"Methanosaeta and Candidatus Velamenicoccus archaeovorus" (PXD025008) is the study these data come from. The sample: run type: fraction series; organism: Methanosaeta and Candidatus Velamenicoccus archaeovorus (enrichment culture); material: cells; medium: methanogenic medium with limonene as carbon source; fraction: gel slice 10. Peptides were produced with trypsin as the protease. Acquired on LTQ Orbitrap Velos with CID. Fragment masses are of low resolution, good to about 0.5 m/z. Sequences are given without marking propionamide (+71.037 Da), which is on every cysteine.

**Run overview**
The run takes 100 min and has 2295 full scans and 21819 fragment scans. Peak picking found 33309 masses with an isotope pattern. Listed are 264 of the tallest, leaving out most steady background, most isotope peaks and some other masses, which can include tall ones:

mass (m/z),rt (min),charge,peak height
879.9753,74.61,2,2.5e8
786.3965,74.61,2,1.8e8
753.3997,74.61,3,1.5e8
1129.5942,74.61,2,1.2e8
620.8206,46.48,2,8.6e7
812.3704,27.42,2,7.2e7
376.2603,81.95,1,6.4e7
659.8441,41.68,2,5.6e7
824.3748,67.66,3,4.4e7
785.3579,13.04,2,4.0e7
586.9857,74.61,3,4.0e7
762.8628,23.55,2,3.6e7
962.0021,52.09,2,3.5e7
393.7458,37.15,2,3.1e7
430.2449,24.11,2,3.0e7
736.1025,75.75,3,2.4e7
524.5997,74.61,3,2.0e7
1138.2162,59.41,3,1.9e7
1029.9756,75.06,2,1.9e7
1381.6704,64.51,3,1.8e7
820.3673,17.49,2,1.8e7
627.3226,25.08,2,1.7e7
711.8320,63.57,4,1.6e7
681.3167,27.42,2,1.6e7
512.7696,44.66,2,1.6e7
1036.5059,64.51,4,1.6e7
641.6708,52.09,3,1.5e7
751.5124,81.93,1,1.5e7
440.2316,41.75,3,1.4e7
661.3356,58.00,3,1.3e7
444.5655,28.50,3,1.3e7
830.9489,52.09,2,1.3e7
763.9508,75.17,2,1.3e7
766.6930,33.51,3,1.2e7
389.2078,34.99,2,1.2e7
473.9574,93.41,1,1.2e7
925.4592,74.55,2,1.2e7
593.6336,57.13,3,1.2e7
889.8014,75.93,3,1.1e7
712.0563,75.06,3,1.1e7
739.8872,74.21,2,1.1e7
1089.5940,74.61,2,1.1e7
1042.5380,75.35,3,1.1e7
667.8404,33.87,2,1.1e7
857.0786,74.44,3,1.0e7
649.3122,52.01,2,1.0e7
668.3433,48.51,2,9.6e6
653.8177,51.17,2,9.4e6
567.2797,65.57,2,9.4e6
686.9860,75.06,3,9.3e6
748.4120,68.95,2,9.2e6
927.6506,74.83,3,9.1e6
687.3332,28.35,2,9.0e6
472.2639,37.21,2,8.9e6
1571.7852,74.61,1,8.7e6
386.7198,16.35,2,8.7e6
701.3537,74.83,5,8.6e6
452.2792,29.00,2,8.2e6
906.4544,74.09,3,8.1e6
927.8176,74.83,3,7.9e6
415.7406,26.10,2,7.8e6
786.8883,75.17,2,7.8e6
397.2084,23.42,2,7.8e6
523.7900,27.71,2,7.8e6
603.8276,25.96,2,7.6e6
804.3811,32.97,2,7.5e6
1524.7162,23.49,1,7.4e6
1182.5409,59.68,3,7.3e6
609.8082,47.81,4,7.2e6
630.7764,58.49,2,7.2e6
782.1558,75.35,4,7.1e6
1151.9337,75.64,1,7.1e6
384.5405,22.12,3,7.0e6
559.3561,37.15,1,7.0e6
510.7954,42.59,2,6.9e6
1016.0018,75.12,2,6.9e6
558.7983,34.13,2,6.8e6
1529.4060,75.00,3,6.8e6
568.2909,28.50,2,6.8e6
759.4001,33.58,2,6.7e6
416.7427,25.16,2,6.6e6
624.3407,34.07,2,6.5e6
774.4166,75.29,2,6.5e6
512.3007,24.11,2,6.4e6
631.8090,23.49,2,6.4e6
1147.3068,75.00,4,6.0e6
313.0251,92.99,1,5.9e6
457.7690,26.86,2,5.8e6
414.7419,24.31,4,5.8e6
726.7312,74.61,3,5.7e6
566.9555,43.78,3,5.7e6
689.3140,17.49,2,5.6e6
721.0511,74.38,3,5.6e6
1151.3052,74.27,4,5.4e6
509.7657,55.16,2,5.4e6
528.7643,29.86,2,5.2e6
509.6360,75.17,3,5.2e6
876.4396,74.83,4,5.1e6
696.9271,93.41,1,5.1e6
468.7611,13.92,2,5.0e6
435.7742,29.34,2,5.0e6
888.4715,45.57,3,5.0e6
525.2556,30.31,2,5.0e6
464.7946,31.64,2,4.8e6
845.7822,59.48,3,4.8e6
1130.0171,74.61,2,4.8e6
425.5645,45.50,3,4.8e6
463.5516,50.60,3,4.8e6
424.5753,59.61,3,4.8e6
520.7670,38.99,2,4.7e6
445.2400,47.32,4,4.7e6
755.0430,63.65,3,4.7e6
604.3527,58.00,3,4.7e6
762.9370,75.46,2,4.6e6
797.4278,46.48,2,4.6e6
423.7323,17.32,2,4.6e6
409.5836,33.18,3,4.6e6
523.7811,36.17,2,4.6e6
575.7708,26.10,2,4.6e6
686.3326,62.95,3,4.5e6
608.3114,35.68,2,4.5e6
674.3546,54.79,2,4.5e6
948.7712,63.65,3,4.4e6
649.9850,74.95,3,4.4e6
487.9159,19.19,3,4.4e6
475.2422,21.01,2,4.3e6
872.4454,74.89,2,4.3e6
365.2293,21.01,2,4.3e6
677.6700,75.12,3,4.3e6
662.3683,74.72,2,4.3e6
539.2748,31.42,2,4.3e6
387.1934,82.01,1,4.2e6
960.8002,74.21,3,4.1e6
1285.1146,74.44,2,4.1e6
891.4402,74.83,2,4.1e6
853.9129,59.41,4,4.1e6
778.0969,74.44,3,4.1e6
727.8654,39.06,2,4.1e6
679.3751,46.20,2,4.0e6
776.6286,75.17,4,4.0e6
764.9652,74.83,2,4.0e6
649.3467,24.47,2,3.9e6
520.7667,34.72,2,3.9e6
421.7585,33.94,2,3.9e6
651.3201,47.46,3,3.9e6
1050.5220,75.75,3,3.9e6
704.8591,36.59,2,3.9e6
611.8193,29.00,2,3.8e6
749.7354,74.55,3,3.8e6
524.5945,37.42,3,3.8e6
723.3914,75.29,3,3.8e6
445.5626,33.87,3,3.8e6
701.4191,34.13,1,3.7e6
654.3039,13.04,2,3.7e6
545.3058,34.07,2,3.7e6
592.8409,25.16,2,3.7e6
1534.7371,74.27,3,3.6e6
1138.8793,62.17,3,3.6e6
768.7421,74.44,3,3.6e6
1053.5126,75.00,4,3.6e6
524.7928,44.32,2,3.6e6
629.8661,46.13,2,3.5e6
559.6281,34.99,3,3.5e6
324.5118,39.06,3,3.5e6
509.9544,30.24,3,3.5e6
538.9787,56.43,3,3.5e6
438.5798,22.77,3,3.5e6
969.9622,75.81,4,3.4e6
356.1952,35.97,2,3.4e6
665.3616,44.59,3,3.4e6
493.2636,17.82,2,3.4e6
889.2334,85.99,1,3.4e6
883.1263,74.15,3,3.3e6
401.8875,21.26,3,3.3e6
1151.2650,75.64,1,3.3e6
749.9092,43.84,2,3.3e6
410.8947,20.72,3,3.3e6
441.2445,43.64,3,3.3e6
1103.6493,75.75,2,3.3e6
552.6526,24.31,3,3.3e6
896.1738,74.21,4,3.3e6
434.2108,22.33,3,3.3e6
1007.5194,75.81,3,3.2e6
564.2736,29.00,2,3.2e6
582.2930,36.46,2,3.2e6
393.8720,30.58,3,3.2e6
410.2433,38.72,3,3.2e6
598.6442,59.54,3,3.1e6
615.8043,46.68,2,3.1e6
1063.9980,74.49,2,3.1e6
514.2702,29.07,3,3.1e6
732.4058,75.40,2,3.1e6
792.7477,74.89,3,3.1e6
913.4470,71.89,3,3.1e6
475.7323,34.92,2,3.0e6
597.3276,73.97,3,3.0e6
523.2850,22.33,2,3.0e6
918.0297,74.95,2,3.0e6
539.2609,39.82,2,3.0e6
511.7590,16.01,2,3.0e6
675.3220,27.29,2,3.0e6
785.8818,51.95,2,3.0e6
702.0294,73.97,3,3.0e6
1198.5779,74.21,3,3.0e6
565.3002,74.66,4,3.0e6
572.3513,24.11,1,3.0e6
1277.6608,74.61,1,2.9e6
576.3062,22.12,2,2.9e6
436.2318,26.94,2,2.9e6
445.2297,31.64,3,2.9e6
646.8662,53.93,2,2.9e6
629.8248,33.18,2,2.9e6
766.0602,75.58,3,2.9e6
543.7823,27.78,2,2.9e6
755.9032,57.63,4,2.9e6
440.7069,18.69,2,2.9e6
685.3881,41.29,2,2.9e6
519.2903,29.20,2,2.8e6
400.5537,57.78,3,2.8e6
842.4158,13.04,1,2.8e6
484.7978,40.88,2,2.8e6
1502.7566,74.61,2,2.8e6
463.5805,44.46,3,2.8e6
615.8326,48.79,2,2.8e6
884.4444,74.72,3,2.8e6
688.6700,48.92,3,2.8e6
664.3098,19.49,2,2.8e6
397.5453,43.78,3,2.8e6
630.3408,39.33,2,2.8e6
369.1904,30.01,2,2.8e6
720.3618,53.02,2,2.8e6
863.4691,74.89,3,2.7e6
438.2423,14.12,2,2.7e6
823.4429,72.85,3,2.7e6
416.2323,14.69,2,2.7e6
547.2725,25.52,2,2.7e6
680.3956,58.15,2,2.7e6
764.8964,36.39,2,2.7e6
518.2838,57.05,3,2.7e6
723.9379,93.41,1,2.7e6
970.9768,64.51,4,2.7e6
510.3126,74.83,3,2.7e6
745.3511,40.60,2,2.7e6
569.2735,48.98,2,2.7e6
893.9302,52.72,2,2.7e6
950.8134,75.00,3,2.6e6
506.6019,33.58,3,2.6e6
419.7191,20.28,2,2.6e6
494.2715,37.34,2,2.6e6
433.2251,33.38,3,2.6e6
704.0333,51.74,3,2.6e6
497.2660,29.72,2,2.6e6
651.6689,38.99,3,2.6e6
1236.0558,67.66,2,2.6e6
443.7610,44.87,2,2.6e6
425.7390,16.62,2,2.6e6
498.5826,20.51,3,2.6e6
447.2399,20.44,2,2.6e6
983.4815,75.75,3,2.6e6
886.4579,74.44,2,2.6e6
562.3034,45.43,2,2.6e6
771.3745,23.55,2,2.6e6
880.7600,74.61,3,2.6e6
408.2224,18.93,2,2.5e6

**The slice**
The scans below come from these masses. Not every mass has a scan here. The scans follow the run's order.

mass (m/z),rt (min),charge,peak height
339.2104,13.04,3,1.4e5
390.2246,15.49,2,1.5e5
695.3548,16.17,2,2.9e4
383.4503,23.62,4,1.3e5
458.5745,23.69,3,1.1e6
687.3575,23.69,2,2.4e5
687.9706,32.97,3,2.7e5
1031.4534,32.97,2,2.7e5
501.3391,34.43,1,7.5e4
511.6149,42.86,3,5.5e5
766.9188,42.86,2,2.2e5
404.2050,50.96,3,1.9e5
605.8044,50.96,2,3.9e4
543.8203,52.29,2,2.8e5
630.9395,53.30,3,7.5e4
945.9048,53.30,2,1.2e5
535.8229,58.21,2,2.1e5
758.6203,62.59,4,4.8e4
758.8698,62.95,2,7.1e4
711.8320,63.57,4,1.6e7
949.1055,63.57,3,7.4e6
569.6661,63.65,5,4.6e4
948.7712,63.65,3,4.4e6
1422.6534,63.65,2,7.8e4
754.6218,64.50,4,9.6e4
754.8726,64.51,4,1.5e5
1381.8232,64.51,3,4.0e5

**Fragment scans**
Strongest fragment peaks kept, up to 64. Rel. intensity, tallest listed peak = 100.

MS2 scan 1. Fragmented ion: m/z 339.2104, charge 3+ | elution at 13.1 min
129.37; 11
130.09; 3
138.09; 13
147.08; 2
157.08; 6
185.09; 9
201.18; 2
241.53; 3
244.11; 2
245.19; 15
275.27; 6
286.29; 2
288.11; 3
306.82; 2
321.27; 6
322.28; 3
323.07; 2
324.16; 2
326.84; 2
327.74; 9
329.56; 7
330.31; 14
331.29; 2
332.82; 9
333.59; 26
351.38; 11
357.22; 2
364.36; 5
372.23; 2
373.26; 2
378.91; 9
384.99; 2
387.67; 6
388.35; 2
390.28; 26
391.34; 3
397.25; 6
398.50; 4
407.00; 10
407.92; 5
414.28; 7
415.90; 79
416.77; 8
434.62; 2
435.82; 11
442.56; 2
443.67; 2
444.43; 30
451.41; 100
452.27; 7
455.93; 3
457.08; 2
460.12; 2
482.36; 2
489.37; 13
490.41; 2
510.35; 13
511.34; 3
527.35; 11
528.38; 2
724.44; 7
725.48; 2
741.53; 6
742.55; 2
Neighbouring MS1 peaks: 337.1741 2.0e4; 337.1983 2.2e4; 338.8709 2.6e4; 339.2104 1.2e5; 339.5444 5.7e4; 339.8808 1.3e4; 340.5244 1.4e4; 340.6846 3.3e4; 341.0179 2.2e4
Putative IDs:
  KIDGLVDKK - 99%
Peak annotations: 275.27: y(2) +KK, 138.09: y(2)++, 390.28: y(3) +D, 489.37: y(4) +V, 245.19: y(4)++, 330.31: y(6)++ +GL, 387.67: y(7)++ +D, 444.43: y(8)++ +I, 414.28: b(4), 527.35: b(5) +L, 741.53: b(7) +VD, 130.09: y(1)-NH3, 378.91: y(7)-H2O++, 333.59: precursor-H2O+++, 391.34: y(3) iso1, 490.41: y(4) iso1, 528.38: b(5) iso1, 742.55: b(7) iso1

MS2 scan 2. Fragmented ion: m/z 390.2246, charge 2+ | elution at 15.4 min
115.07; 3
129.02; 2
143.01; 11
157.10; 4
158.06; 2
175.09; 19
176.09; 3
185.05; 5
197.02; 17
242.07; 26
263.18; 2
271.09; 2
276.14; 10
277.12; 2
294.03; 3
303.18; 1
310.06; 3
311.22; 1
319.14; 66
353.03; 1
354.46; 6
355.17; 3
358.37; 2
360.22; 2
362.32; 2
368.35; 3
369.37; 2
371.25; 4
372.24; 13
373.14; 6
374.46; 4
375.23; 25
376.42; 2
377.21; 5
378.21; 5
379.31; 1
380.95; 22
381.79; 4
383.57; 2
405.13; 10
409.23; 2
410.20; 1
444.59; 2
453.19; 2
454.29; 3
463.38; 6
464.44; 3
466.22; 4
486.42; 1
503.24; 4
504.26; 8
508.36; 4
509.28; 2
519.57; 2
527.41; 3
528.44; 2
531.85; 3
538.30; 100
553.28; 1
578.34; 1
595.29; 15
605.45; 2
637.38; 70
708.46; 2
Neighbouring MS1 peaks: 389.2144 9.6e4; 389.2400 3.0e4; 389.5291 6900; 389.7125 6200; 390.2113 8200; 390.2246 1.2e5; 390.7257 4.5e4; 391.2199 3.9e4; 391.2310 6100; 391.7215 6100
Putative IDs:
  AAVYVTR - 99%
Peak annotations: 175.09: y(1) +R, 276.14: y(2) +T, 375.23: y(3) +V, 538.30: y(4) +Y, 637.38: y(5) +V, 319.14: y(5)++, 143.01: b(2) +AA, 242.07: b(3) +V, 405.13: b(4) +Y, 504.26: b(5) +V, 605.45: b(6) +T, 157.10: y(1)-H2O, 115.07: a(2), 377.21: a(4), 376.42: y(3) iso1

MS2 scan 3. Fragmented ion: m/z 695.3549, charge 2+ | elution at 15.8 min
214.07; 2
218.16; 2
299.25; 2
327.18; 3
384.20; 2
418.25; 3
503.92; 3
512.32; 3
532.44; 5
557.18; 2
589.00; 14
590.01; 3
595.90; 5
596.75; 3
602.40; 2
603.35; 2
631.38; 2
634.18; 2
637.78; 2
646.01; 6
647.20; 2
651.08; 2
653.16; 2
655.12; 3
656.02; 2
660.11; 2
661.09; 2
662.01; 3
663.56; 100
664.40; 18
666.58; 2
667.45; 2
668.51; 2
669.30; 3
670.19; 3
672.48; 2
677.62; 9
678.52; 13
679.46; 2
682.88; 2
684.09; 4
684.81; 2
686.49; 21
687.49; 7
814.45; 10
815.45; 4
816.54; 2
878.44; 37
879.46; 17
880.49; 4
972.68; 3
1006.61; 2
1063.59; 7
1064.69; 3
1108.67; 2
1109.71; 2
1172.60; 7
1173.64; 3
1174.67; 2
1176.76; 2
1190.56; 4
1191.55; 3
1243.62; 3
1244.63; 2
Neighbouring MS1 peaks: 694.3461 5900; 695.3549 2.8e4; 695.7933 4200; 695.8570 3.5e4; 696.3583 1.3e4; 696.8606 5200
Putative IDs:
  VNLGKPM[+15.9949]SEAEAK - 99%
Peak annotations: 218.16: y(2) +AK, 418.25: y(4) +AE, 878.44: y(8), 1006.61: y(9) +K, 503.92: y(9)++, 1063.59: y(10) +G, 532.44: y(10)++, 589.00: y(11)++ +L, 646.01: y(12)++ +N, 327.18: b(3) +VNL, 384.20: b(4) +G, 512.32: b(5) +K, 1172.60: b(11), 1243.62: b(12) +A, 299.25: a(3), 686.49: precursor-H2O++, 879.46: y(8) iso1, 1064.69: y(10) iso1, 1173.64: b(11) iso1, 1244.63: b(12) iso1

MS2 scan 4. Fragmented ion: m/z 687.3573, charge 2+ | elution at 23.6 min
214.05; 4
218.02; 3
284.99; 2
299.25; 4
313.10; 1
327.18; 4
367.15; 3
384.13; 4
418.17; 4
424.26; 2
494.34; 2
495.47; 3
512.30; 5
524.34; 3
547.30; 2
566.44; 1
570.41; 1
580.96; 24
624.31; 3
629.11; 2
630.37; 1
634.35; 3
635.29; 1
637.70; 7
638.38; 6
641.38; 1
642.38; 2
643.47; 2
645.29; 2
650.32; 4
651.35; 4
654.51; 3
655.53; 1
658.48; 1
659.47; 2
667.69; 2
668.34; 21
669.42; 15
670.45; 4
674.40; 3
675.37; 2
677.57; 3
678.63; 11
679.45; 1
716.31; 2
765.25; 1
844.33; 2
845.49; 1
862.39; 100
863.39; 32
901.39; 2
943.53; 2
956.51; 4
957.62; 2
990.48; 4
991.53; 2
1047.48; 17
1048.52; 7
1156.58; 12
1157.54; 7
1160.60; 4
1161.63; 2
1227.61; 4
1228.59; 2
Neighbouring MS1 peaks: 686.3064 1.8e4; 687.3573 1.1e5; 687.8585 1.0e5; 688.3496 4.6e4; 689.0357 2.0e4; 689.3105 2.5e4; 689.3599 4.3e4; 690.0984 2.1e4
Against scan 3, the neutral mass is about 16.00 Da lighter. Shared peaks include that scan's b(3), b(4), b(5), y(2) and y(4). Shifted by that mass: that scan's b(11) to 1156.58, b(12) to 1227.61, y(8) to 862.39, y(9) to 990.48, y(10) to 1047.48.
Putative IDs:
  VNLGKPMSEAEAK - 99%
Peak annotations: 218.02: y(2) +AK, 418.17: y(4) +AE, 547.30: y(5) +E, 634.35: y(6) +S, 862.39: y(8) +PM, 990.48: y(9) +K, 1047.48: y(10) +G, 524.34: y(10)++, 1160.60: y(11) +L, 580.96: y(11)++, 214.05: b(2) +VN, 327.18: b(3) +L, 384.13: b(4) +G, 512.30: b(5) +K, 956.51: b(9), 1156.58: b(11) +AE, 1227.61: b(12) +A, 844.33: y(8)-H2O, 367.15: b(4)-NH3, 494.34: b(5)-H2O, 299.25: a(3), 678.63: precursor-H2O++, 635.29: y(6) iso1, 845.49: y(8)-H2O iso1, 863.39: y(8) iso1, 957.62: b(9) iso1, 991.53: y(9) iso1, 1048.52: y(10) iso1, 1157.54: b(11) iso1, 1161.63: y(11) iso1, 1228.59: b(12) iso1

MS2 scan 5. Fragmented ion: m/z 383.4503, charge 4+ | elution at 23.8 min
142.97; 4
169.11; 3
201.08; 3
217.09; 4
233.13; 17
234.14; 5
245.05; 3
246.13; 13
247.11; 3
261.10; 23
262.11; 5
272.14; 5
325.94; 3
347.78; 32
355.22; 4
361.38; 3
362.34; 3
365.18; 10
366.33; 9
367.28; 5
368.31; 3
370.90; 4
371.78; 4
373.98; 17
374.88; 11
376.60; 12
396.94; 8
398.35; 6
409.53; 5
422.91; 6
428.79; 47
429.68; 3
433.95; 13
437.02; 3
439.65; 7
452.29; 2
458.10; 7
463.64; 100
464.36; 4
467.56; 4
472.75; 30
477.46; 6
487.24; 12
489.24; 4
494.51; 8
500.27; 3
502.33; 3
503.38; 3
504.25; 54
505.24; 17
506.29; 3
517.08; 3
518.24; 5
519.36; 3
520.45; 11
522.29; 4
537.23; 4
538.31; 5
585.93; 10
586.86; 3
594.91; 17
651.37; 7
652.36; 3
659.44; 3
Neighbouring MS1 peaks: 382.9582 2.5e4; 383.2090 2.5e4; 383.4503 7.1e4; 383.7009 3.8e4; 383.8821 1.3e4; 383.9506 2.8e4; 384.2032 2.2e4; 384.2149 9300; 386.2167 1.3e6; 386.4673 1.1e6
Putative IDs: no peptide assigned

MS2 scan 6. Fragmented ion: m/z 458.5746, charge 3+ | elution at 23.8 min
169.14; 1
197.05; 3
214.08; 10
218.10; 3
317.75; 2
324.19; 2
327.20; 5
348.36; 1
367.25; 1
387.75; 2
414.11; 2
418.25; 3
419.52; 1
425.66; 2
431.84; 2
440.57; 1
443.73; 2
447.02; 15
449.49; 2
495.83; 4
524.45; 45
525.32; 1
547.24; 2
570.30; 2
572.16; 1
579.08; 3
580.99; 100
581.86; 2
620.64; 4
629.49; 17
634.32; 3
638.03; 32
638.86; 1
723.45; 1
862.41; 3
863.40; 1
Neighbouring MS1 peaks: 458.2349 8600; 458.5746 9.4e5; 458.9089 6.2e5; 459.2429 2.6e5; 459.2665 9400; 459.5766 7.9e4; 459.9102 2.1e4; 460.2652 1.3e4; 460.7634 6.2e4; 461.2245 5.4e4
The same neutral mass as scan 4, at another charge and at about the same time. Shared peaks include scan 4's b(2), b(3), y(2), y(4), y(6), y(8), y(10)++ and y(11)++.
Putative IDs:
  VNLGKPMSEAEAK - 99%
Peak annotations: 218.10: y(2) +AK, 418.25: y(4) +AE, 634.32: y(6) +SE, 317.75: y(6)++, 862.41: y(8) +PM, 431.84: y(8)++, 495.83: y(9)++ +K, 524.45: y(10)++ +G, 580.99: y(11)++ +L, 638.03: y(12)++ +N, 214.08: b(2) +VN, 327.20: b(3) +L, 579.08: b(11)++, 629.49: y(12)-NH3++, 197.05: b(2)-NH3, 863.40: y(8) iso1

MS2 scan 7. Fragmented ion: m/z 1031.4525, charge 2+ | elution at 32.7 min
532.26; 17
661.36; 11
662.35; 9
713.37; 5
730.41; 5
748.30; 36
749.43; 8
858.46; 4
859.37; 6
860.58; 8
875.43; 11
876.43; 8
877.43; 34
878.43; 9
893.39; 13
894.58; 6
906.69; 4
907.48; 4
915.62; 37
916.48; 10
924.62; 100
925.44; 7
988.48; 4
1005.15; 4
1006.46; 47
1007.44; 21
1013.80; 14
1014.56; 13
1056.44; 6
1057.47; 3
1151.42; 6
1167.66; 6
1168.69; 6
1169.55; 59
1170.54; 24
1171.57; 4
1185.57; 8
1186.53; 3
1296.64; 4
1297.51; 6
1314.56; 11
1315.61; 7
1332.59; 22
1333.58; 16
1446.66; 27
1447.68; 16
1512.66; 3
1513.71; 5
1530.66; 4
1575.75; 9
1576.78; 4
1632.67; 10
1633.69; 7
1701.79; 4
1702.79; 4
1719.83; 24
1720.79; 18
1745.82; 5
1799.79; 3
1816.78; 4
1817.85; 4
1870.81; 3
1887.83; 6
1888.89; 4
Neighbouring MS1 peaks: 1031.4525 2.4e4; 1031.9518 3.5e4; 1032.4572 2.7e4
Putative IDs:
  TIQSGENYYEESESQAAR - 99%
Peak annotations: 532.26: y(5), 661.36: y(6) +E, 748.30: y(7) +S, 877.43: y(8) +E, 1006.46: y(9) +E, 1169.55: y(10) +Y, 1332.59: y(11) +Y, 1446.66: y(12) +N, 1575.75: y(13) +E, 1632.67: y(14) +G, 1719.83: y(15) +S, 860.58: y(15)++, 924.62: y(16)++ +Q, 893.39: b(8), 1056.44: b(9) +Y, 1185.57: b(10) +E, 1314.56: b(11) +E, 1530.66: b(13) +SE, 1745.82: b(15) +SQ, 1816.78: b(16) +A, 1887.83: b(17) +A, 859.37: y(8)-H2O, 988.48: y(9)-H2O, 1151.42: y(10)-H2O, 1701.79: y(15)-H2O, 915.62: y(16)-H2O++, 713.37: b(7)-NH3, 875.43: b(8)-H2O, 1167.66: b(10)-H2O, 1296.64: b(11)-H2O, 1297.51: b(11)-NH3, 1512.66: b(13)-H2O, 1513.71: b(13)-NH3, 1799.79: b(16)-NH3, 1870.81: b(17)-NH3, 749.43: y(7) iso1, 878.43: y(8) iso1, 894.58: b(8) iso1, 1007.44: y(9) iso1, 1057.47: b(9) iso1, 1170.54: y(10) iso1, 1186.53: b(10) iso1, 1333.58: y(11) iso1, 1447.68: y(12) iso1, 1576.78: y(13) iso1, 1633.69: y(14) iso1, 1720.79: y(15) iso1, 1817.85: b(16) iso1, 1888.89: b(17) iso1

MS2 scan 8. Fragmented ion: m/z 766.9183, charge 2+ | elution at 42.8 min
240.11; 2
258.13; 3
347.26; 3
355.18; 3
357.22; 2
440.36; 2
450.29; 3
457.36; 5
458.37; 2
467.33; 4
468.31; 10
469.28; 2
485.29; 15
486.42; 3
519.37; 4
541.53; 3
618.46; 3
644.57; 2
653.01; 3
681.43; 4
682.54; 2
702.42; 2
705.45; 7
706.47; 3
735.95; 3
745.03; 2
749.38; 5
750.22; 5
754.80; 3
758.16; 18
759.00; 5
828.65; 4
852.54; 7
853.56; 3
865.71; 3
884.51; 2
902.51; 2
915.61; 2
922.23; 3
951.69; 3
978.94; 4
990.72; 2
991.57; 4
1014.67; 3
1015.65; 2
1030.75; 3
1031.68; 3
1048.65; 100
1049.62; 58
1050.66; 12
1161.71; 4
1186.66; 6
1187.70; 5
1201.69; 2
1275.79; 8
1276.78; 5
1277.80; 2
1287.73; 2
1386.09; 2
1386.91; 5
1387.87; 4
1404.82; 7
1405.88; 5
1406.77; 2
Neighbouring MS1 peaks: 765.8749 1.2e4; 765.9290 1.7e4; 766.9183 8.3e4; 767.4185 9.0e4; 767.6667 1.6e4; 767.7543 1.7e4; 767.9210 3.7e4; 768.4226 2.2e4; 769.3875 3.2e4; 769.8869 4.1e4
Putative IDs:
  KENIPVFSVGDTVK - 99%
Peak annotations: 347.26: y(3) +TVK, 519.37: y(5) +GD, 618.46: y(6) +V, 705.45: y(7) +S, 852.54: y(8) +F, 951.69: y(9) +V, 1048.65: y(10) +P, 1161.71: y(11) +I, 1275.79: y(12) +N, 1404.82: y(13) +E, 258.13: b(2) +KE, 485.29: b(4) +NI, 681.43: b(6) +PV, 828.65: b(7) +F, 915.61: b(8) +S, 1014.67: b(9) +V, 1186.66: b(11) +GD, 1287.73: b(12) +T, 1031.68: y(10)-NH3, 355.18: b(3)-NH3, 467.33: b(4)-H2O, 468.31: b(4)-NH3, 457.36: a(4), 758.16: precursor-H2O++, 469.28: b(4)-NH3 iso1, 486.42: b(4) iso1, 682.54: b(6) iso1, 706.47: y(7) iso1, 853.56: y(8) iso1, 1015.65: b(9) iso1, 1049.62: y(10) iso1, 1187.70: b(11) iso1, 1276.78: y(12) iso1, 1405.88: y(13) iso1

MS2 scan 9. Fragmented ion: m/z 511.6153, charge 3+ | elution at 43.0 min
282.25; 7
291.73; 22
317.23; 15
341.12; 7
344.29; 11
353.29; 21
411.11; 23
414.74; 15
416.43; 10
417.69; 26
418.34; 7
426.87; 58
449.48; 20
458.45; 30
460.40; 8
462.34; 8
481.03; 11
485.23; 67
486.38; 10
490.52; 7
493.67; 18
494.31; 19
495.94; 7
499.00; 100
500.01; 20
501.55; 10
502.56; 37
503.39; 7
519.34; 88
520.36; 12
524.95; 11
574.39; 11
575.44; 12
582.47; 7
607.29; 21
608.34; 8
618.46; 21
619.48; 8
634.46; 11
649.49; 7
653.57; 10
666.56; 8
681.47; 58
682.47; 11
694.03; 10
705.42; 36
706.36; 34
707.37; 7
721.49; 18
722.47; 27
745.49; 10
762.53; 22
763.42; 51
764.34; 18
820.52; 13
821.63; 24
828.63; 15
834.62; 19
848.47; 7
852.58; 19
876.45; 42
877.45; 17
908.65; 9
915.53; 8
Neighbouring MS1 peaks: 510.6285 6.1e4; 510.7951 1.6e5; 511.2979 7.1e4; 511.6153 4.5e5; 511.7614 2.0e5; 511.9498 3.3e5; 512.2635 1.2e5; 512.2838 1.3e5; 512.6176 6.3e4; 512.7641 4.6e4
The same neutral mass as scan 8, in a different charge state and at about the same time. Shared peaks include that scan's b(4), b(6), b(8), y(5), y(6), y(7) and y(8).
Putative IDs:
  KENIPVFSVGDTVK - 99%
Peak annotations: 462.34: y(4), 519.34: y(5) +G, 618.46: y(6) +V, 705.42: y(7) +S, 353.29: y(7)++, 852.58: y(8) +F, 426.87: y(8)++, 524.95: y(10)++ +PV, 485.23: b(4), 582.47: b(5) +P, 291.73: b(5)++, 681.47: b(6) +V, 414.74: b(7)++ +F, 915.53: b(8) +S, 458.45: b(8)++, 449.48: b(8)-H2O++, 499.00: b(9)-H2O++, 344.29: a(3) or y(7)-H2O++, 694.03: b(13)++ or y(13)-H2O++, 486.38: b(4) iso1, 520.36: y(5) iso1, 619.48: y(6) iso1, 682.47: b(6) iso1

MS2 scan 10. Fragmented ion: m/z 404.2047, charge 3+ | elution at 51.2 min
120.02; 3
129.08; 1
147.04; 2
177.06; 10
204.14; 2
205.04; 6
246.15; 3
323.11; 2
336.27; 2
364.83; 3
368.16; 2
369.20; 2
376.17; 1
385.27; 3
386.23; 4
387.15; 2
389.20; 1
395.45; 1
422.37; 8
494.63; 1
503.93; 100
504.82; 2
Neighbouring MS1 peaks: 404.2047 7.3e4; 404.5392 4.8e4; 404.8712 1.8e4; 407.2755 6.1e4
Putative IDs:
  GFYDGVIFHR - 90%
Peak annotations: 364.83: y(6)++, 422.37: y(7)++ +D, 503.93: y(8)++ +Y, 385.27: y(9)+++ +F, 205.04: b(2) +GF, 177.06: a(2), 120.02: immonium F

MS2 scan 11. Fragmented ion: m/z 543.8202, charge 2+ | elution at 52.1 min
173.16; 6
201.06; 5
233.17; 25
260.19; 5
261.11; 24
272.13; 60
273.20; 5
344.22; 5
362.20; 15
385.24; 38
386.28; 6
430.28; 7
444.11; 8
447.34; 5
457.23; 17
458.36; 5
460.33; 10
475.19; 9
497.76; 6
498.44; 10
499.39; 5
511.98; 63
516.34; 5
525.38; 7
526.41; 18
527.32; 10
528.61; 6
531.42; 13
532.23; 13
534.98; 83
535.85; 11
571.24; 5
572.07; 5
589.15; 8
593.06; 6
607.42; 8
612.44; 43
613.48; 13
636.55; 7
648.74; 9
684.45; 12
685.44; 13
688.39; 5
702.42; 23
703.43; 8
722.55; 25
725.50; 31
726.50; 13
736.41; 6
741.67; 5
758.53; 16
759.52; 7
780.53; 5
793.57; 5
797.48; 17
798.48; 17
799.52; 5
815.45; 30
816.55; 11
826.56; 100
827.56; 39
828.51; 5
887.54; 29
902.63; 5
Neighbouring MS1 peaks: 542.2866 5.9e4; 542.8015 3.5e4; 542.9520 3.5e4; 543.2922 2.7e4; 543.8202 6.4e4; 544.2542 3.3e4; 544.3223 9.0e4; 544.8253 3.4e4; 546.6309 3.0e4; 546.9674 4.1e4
Putative IDs:
  M[+15.9949]ITINLLPR - 99%
Peak annotations: 272.13: y(2) +PR, 385.24: y(3) +L, 498.44: y(4) +L, 612.44: y(5) +N, 725.50: y(6) +I, 826.56: y(7) +T, 261.11: b(2) +M[+15.9949]I, 362.20: b(3) +T, 475.19: b(4) +I, 702.42: b(6) +NL, 815.45: b(7) +L, 344.22: b(3)-H2O, 457.23: b(4)-H2O, 571.24: b(5)-H2O, 684.45: b(6)-H2O, 685.44: b(6)-NH3, 797.48: b(7)-H2O, 233.17: a(2), 447.34: a(4), 534.98: precursor-H2O++, 386.28: y(3) iso1, 458.36: b(4)-H2O iso1, 613.48: y(5) iso1, 703.43: b(6) iso1, 726.50: y(6) iso1, 816.55: b(7) iso1, 827.56: y(7) iso1

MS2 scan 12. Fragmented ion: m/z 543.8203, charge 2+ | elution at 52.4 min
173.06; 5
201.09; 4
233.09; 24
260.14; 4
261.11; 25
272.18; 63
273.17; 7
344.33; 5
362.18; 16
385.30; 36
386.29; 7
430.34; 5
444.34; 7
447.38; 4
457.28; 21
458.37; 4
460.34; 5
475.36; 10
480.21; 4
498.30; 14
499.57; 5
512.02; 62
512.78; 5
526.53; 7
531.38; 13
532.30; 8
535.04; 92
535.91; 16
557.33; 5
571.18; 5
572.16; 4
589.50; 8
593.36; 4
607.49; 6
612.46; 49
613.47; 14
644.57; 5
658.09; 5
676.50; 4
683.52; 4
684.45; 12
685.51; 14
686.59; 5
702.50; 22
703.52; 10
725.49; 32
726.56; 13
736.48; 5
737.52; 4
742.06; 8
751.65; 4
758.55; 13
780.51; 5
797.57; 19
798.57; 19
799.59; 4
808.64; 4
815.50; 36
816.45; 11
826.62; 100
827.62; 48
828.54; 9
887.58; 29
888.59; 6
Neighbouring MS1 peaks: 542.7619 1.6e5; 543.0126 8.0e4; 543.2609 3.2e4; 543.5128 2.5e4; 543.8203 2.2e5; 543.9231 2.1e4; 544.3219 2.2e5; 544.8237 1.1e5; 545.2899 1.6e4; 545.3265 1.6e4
The same precursor as scan 11 and at about the same time. Shared peaks include scan 11's b(6), b(7), y(2), y(3), y(4), y(5), y(6) and y(7).
Putative IDs:
  M[+15.9949]ITINLLPR - 99%
Peak annotations: 272.18: y(2) +PR, 385.30: y(3) +L, 498.30: y(4) +L, 612.46: y(5) +N, 725.49: y(6) +I, 826.62: y(7) +T, 261.11: b(2) +M[+15.9949]I, 362.18: b(3) +T, 475.36: b(4) +I, 702.50: b(6) +NL, 815.50: b(7) +L, 344.33: b(3)-H2O, 457.28: b(4)-H2O, 684.45: b(6)-H2O, 797.57: b(7)-H2O, 233.09: a(2), 535.04: precursor-H2O++, 386.29: y(3) iso1, 458.37: b(4)-H2O iso1, 613.47: y(5) iso1, 703.52: b(6) iso1, 726.56: y(6) iso1, 816.45: b(7) iso1, 827.62: y(7) iso1

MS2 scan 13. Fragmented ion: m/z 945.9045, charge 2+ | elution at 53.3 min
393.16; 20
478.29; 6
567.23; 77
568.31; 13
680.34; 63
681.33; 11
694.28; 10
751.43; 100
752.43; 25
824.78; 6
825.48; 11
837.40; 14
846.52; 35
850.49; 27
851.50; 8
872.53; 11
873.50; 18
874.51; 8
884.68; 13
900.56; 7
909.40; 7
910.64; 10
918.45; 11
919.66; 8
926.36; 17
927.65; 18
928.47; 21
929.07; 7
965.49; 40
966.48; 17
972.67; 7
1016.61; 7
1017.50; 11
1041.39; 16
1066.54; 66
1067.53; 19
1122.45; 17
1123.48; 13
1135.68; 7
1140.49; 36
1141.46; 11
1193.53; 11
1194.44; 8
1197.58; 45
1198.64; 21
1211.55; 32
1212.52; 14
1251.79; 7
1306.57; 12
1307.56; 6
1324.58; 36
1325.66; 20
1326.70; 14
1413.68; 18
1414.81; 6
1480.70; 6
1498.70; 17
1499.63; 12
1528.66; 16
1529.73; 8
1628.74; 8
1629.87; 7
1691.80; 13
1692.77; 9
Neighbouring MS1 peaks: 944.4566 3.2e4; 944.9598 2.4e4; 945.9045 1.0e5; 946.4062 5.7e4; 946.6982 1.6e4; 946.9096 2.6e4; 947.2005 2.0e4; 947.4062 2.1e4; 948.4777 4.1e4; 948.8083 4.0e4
Putative IDs:
  AQYDSEMTDVALCSMR - 99%
Peak annotations: 393.16: y(3) +SMR, 567.23: y(4) +C, 680.34: y(5) +L, 751.43: y(6) +A, 850.49: y(7) +V, 965.49: y(8) +D, 1066.54: y(9) +T, 1197.58: y(10) +M, 1413.68: y(12) +SE, 1528.66: y(13) +D, 1691.80: y(14) +Y, 846.52: y(14)++, 910.64: y(15)++ +Q, 478.29: b(4), 694.28: b(6) +SE, 825.48: b(7) +M, 926.36: b(8) +T, 1041.39: b(9) +D, 1140.49: b(10) +V, 1211.55: b(11) +A, 1324.58: b(12) +L, 1498.70: b(13) +C, 837.40: y(14)-H2O++, 909.40: b(8)-NH3, 1122.45: b(10)-H2O, 1193.53: b(11)-H2O, 1306.57: b(12)-H2O, 1480.70: b(13)-H2O, 568.31: y(4) iso1, 681.33: y(5) iso1, 752.43: y(6) iso1, 851.50: y(7) iso1, 966.48: y(8) iso1, 1067.53: y(9) iso1, 1141.46: b(10) iso1, 1198.64: y(10) iso1, 1212.52: b(11) iso1, 1325.66: b(12) iso1, 1414.81: y(12) iso1, 1499.63: b(13) iso1, 1529.73: y(13) iso1, 1692.77: y(14) iso1

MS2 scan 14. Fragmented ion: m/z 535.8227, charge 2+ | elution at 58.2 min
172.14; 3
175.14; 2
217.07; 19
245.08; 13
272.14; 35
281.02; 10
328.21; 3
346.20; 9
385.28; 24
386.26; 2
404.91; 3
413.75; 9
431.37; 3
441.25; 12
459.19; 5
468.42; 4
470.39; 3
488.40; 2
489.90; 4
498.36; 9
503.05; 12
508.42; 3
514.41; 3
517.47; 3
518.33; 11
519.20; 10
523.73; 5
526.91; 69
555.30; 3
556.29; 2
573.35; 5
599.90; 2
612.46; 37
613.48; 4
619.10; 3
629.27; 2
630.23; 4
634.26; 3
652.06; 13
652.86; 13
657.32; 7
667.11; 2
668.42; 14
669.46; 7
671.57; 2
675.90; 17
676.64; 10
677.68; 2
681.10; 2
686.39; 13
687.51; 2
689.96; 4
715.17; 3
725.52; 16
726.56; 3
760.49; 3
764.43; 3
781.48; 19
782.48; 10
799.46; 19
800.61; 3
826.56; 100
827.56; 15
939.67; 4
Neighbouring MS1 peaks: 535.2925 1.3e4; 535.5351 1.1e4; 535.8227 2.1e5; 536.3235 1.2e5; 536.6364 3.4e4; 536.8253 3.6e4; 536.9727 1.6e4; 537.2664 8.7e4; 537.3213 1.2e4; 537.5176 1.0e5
Compared with scan 11, the neutral mass is about 15.99 Da lighter. Recurring here: scan 11's y(2), y(3), y(4), y(5), y(6) and y(7). Moved by the same mass: that scan's b(2) to 245.08, b(3) to 346.20, b(4) to 459.19, b(6) to 686.39, b(7) to 799.46.
Putative IDs:
  MITINLLPR - 99%
Peak annotations: 175.14: y(1) +R, 272.14: y(2) +P, 385.28: y(3) +L, 498.36: y(4) +L, 612.46: y(5) +N, 725.52: y(6) +I, 826.56: y(7) +T, 413.75: y(7)++, 939.67: y(8) +I, 470.39: y(8)++, 245.08: b(2) +MI, 346.20: b(3) +T, 459.19: b(4) +I, 573.35: b(5) +N, 686.39: b(6) +L, 799.46: b(7) +L, 328.21: b(3)-H2O, 441.25: b(4)-H2O, 555.30: b(5)-H2O, 668.42: b(6)-H2O, 781.48: b(7)-H2O, 217.07: a(2), 526.91: precursor-H2O++, 386.26: y(3) iso1, 613.48: y(5) iso1, 687.51: b(6) iso1, 726.56: y(6) iso1, 800.61: b(7) iso1, 827.56: y(7) iso1

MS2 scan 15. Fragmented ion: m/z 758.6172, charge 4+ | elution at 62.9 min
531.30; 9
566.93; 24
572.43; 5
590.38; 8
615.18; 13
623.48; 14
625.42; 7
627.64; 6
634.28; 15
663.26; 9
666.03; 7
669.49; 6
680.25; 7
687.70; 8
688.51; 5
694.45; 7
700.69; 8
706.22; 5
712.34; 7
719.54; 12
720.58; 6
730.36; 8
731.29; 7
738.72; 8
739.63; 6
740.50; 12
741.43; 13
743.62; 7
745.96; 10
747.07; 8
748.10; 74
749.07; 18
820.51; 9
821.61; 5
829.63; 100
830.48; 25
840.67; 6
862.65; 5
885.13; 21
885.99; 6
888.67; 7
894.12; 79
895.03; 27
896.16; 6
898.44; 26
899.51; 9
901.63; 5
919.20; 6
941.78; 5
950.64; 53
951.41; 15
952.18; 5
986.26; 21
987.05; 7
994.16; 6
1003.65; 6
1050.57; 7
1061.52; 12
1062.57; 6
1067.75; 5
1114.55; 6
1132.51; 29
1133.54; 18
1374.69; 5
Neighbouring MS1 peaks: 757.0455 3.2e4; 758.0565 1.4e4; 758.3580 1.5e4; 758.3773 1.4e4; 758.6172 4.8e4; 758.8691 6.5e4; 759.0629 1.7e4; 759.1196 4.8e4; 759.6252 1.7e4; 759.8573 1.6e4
Putative IDs:
  LPAETISADYALEYGTDSLYM[+15.9949]HKDALK - 90%
Peak annotations: 719.54: y(12)++, 748.10: y(13)++ +G, 829.63: y(14)++ +Y, 894.12: y(15)++ +E, 950.64: y(16)++ +L, 634.28: y(16)+++, 986.26: y(17)++ +A, 1067.75: y(18)++ +Y, 625.42: b(6), 712.34: b(7) +S, 898.44: b(9) +AD, 1061.52: b(10) +Y, 531.30: b(10)++, 1132.51: b(11) +A, 566.93: b(11)++, 623.48: b(12)++ +L, 1374.69: b(13) +E, 687.70: b(13)++, 820.51: y(14)-H2O++, 885.13: y(15)-H2O++, 1114.55: b(11)-H2O, 899.51: b(9) iso1, 1062.57: b(10) iso1, 1133.54: b(11) iso1

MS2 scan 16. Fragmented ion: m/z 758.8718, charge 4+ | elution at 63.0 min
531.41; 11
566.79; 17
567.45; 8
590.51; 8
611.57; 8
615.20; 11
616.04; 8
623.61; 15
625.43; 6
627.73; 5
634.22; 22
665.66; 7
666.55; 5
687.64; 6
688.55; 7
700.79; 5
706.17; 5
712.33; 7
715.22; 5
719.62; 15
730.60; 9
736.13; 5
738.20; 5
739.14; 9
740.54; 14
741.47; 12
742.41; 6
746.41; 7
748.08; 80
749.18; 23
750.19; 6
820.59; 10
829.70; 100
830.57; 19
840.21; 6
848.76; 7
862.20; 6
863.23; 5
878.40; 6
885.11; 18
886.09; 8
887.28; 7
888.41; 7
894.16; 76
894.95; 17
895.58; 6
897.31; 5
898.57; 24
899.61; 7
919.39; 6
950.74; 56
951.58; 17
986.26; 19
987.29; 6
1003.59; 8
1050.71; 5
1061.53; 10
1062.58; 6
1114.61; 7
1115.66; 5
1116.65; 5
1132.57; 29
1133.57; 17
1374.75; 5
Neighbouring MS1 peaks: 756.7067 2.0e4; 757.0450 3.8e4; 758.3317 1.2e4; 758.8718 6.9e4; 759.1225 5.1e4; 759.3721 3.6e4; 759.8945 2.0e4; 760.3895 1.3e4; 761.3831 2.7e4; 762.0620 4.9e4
Putative IDs:
  LPAETISADYALEYGTDSLYM[+15.9949]HKDALK at M+1 - 98%
Peak annotations: 719.62: y(12)++, 748.08: y(13)++ +G, 829.70: y(14)++ +Y, 894.16: y(15)++ +E, 950.74: y(16)++ +L, 634.22: y(16)+++, 986.26: y(17)++ +A, 625.43: b(6), 712.33: b(7) +S, 898.57: b(9) +AD, 1061.53: b(10) +Y, 531.41: b(10)++, 1132.57: b(11) +A, 566.79: b(11)++, 623.61: b(12)++ +L, 1374.75: b(13) +E, 1003.59: y(8)-H2O, 820.59: y(14)-H2O++, 885.11: y(15)-H2O++, 1114.61: b(11)-H2O, 899.61: b(9) iso1, 1062.58: b(10) iso1, 1115.66: b(11)-H2O iso1, 1133.57: b(11) iso1

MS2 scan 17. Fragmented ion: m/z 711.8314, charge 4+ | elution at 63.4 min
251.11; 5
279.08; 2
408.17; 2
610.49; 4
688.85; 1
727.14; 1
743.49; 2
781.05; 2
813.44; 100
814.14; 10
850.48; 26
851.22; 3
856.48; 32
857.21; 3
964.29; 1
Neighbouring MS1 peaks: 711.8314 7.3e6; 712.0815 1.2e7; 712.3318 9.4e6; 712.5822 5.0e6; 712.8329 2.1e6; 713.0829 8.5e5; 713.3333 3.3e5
Putative IDs:
  DYEPLYHPDYVFDQVEQADKTGSK - 90%
Peak annotations: 813.44: y(21)+++, 856.48: y(22)+++ +E, 279.08: b(2) +DY, 408.17: b(3) +E, 251.11: a(2), 850.48: y(22)-H2O+++ or y(22)-NH3+++

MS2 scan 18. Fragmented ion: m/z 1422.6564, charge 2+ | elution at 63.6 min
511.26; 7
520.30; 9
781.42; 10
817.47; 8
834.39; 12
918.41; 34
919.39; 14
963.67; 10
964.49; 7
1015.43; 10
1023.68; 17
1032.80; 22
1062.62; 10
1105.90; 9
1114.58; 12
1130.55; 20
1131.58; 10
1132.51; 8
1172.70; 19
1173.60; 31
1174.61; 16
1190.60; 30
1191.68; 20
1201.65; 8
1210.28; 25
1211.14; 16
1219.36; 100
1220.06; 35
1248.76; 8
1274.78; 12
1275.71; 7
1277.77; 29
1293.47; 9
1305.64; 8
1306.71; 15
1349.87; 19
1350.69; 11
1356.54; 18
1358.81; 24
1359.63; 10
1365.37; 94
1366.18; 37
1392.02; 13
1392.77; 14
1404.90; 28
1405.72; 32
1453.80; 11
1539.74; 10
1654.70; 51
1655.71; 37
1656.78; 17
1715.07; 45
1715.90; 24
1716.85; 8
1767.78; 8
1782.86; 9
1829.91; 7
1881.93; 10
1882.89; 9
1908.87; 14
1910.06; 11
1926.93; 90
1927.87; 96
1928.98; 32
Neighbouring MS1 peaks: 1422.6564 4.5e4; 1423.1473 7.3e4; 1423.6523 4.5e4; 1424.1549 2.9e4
Putative IDs:
  DYEPLYHPDYVFDQVEQADKTGSK - 99%
Peak annotations: 520.30: y(5), 834.39: y(8) +QAD, 1062.62: y(10) +VE, 1190.60: y(11) +Q, 1305.64: y(12) +D, 1715.07: y(15) +YVF, 1829.91: y(16) +D, 1926.93: y(17) +P, 1032.80: y(18)++ +H, 1219.36: y(21)++ +PLY, 1365.37: y(23)++ +YE, 781.42: b(6), 918.41: b(7) +H, 1015.43: b(8) +P, 1130.55: b(9) +D, 1293.47: b(10) +Y, 1392.77: b(11) +V, 1539.74: b(12) +F, 1654.70: b(13) +D, 1782.86: b(14) +Q, 1881.93: b(15) +V, 1277.77: b(21)++, 817.47: y(8)-NH3, 1172.70: y(11)-H2O, 1173.60: y(11)-NH3, 1908.87: y(17)-H2O, 1023.68: y(18)-H2O++, 1210.28: y(21)-H2O++, 1274.78: y(22)-H2O++, 919.39: b(7) iso1, 1131.58: b(9) iso1, 1174.61: y(11)-NH3 iso1, 1191.68: y(11) iso1, 1655.71: b(13) iso1, 1715.90: y(15) iso1, 1882.89: b(15) iso1, 1910.06: y(17)-H2O iso1, 1927.87: y(17) iso1

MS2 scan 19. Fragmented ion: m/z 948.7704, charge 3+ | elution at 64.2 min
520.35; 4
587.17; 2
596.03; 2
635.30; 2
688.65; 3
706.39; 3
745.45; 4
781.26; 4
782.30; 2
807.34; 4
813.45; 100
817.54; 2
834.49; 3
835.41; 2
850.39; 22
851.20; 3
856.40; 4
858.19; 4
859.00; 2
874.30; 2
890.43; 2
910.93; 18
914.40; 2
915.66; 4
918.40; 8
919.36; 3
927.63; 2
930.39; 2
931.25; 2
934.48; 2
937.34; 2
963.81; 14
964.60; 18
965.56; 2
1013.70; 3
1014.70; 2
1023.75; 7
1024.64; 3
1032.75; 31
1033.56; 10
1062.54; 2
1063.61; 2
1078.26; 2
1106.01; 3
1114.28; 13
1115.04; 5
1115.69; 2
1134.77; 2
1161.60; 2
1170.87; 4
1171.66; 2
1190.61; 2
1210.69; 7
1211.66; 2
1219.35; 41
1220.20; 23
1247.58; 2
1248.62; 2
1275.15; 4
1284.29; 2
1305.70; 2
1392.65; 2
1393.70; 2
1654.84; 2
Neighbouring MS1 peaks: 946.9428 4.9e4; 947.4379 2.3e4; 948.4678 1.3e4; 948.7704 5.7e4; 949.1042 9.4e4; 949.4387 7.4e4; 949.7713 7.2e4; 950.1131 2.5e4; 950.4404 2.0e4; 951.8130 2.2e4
The same neutral mass as scan 18, at another charge. The peaks in common include that scan's b(11), y(5), y(8), y(10), y(11), y(12), y(18)++ and y(21)++.
Putative IDs:
  DYEPLYHPDYVFDQVEQADKTGSK - 99%
Peak annotations: 520.35: y(5), 706.39: y(7) +AD, 834.49: y(8) +Q, 1062.54: y(10) +VE, 1190.61: y(11) +Q, 596.03: y(11)++, 1305.70: y(12) +D, 858.19: y(15)++ +YVF, 915.66: y(16)++ +D, 963.81: y(17)++ +P, 1032.75: y(18)++ +H, 1114.28: y(19)++ +Y, 1170.87: y(20)++ +L, 1219.35: y(21)++ +P, 813.45: y(21)+++, 781.26: b(6), 918.40: b(7) +H, 1392.65: b(11), 850.39: y(22)-H2O+++ or y(22)-NH3+++, 782.30: b(6) iso1, 835.41: y(8) iso1, 919.36: b(7) iso1, 1063.61: y(10) iso1

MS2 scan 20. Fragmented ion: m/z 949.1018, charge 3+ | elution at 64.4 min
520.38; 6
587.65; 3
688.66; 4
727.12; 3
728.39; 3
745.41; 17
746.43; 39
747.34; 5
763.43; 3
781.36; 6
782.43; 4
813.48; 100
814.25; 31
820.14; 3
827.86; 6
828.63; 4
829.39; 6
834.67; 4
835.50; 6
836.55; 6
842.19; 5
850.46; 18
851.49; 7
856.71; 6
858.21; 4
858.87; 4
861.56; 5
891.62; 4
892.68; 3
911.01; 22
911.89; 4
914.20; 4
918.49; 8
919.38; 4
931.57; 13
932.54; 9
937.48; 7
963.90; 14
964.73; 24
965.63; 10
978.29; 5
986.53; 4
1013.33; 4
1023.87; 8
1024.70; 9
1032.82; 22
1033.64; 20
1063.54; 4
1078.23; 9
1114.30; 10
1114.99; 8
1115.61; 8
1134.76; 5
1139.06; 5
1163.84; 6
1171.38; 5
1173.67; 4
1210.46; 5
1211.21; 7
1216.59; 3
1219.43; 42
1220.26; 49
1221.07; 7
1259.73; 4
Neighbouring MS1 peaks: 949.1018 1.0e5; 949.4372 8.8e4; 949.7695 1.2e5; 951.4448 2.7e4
Relative to scan 18, this peptide measures about 0.99 Da heavier. Recurring here: that scan's b(6), b(7), y(5), y(18)++ and y(21)++.
Putative IDs:
  DYEPLYHPDYVFDQVEQ[+0.9840]ADKTGSK - 60%
  DYEPLYHPDYVFDQ[+0.9840]VEQADKTGSK - 25%
Peak annotations (top candidate): 520.38: y(5), 835.50: y(8) +Q[+0.9840]AD, 1063.54: y(10) +VE, 964.73: y(17)++, 1032.82: y(18)++ +H, 1114.30: y(19)++ +Y, 1219.43: y(21)++ +PL, 813.48: y(21)+++, 911.01: y(23)+++ +YE, 781.36: b(6), 918.49: b(7) +H, 827.86: b(13)++, 782.43: b(6) iso1, 919.38: b(7) iso1

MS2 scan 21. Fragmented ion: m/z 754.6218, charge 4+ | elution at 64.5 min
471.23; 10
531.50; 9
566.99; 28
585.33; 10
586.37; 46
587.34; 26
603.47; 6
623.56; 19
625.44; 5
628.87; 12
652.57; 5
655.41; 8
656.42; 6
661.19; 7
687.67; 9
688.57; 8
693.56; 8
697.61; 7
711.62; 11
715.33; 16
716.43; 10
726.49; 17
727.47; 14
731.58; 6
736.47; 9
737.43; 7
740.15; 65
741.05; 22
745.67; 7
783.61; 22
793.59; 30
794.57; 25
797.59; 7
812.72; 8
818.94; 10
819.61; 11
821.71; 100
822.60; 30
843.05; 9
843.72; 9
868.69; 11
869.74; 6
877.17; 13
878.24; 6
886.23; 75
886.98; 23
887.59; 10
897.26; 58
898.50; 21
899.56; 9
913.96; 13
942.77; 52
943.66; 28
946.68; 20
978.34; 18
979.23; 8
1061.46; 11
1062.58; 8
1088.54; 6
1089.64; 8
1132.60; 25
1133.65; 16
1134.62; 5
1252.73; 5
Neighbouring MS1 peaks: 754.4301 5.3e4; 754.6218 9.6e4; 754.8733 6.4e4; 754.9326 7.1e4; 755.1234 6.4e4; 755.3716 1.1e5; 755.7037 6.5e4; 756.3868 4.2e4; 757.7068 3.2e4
Against scan 15, the neutral mass is about 15.98 Da lighter. Shared peaks include scan 15's b(6), b(10) and b(11). Moved by the same mass, divided by the ion's charge: scan 15's y(13)++ to 740.15, y(14)++ to 821.71, y(15)++ to 886.23, y(16)++ to 942.77, y(16)+++ to 628.87.
Putative IDs:
  LPAETISADYALEYGTDSLYMHKDALK - 99%
Peak annotations: 603.47: y(10)++, 740.15: y(13)++ +GTD, 821.71: y(14)++ +Y, 886.23: y(15)++ +E, 942.77: y(16)++ +L, 628.87: y(16)+++, 978.34: y(17)++ +A, 1252.73: y(22)++, 625.44: b(6), 783.61: b(8) +SA, 1061.46: b(10) +DY, 1132.60: b(11) +A, 897.26: b(17)-H2O++, 711.62: y(6) or y(12)++, 1062.58: b(10) iso1, 1133.65: b(11) iso1

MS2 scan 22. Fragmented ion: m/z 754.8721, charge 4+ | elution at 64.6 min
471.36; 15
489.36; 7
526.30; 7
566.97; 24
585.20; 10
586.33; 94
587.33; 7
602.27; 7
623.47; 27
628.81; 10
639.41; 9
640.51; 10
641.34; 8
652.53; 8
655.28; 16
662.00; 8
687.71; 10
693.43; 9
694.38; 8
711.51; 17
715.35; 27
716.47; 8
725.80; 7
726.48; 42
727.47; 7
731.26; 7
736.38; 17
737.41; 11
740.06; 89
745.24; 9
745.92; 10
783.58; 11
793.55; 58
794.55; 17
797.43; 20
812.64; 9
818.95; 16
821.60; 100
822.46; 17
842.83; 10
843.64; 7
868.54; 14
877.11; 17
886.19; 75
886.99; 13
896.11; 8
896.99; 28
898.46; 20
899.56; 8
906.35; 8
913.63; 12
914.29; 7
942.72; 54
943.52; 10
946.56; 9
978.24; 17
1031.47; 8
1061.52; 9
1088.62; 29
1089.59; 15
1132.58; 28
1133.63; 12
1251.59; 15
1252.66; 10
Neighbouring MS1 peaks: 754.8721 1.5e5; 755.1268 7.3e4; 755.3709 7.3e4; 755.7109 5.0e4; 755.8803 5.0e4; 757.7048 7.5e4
Putative IDs:
  LPAETISADYALEYGTDSLYMHKDALK at M+1 - 90%
Peak annotations: 711.51: y(6), 740.06: y(13)++, 821.60: y(14)++ +Y, 886.19: y(15)++ +E, 942.72: y(16)++ +L, 978.24: y(17)++ +A, 745.24: y(19)+++ +DY, 783.58: b(8), 898.46: b(9) +D, 1061.52: b(10) +Y, 1132.58: b(11) +A, 693.43: y(6)-H2O, 899.56: b(9) iso1, 1133.63: b(11) iso1

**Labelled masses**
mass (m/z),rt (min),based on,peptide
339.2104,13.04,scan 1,KIDGLVDKK
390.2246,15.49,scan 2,AAVYVTR
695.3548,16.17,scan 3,VNLGKPM[+15.9949]SEAEAK
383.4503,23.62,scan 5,not assigned
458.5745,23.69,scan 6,VNLGKPMSEAEAK
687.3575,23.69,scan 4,VNLGKPMSEAEAK
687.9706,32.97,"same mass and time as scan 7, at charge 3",TIQSGENYYEESESQAAR
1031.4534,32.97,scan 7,TIQSGENYYEESESQAAR
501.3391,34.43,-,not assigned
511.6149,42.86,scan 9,KENIPVFSVGDTVK
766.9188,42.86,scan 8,KENIPVFSVGDTVK
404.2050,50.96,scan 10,GFYDGVIFHR
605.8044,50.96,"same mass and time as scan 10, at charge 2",GFYDGVIFHR
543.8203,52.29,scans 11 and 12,M[+15.9949]ITINLLPR
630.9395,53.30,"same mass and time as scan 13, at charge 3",AQYDSEMTDVALCSMR
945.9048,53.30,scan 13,AQYDSEMTDVALCSMR
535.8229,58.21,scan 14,MITINLLPR
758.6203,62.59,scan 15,LPAETISADYALEYGTDSLYM[+15.9949]HKDALK
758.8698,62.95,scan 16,LPAETISADYALEYGTDSLYM[+15.9949]HKDALK at M+1
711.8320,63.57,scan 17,DYEPLYHPDYVFDQVEQADKTGSK
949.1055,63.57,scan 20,DYEPLYHPDYVFDQVEQ[+0.9840]ADKTGSK (site uncertain)
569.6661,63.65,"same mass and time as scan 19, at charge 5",DYEPLYHPDYVFDQVEQADKTGSK
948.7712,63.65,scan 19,DYEPLYHPDYVFDQVEQADKTGSK
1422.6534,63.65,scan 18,DYEPLYHPDYVFDQVEQADKTGSK
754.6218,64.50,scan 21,LPAETISADYALEYGTDSLYMHKDALK
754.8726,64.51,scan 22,LPAETISADYALEYGTDSLYMHKDALK at M+1
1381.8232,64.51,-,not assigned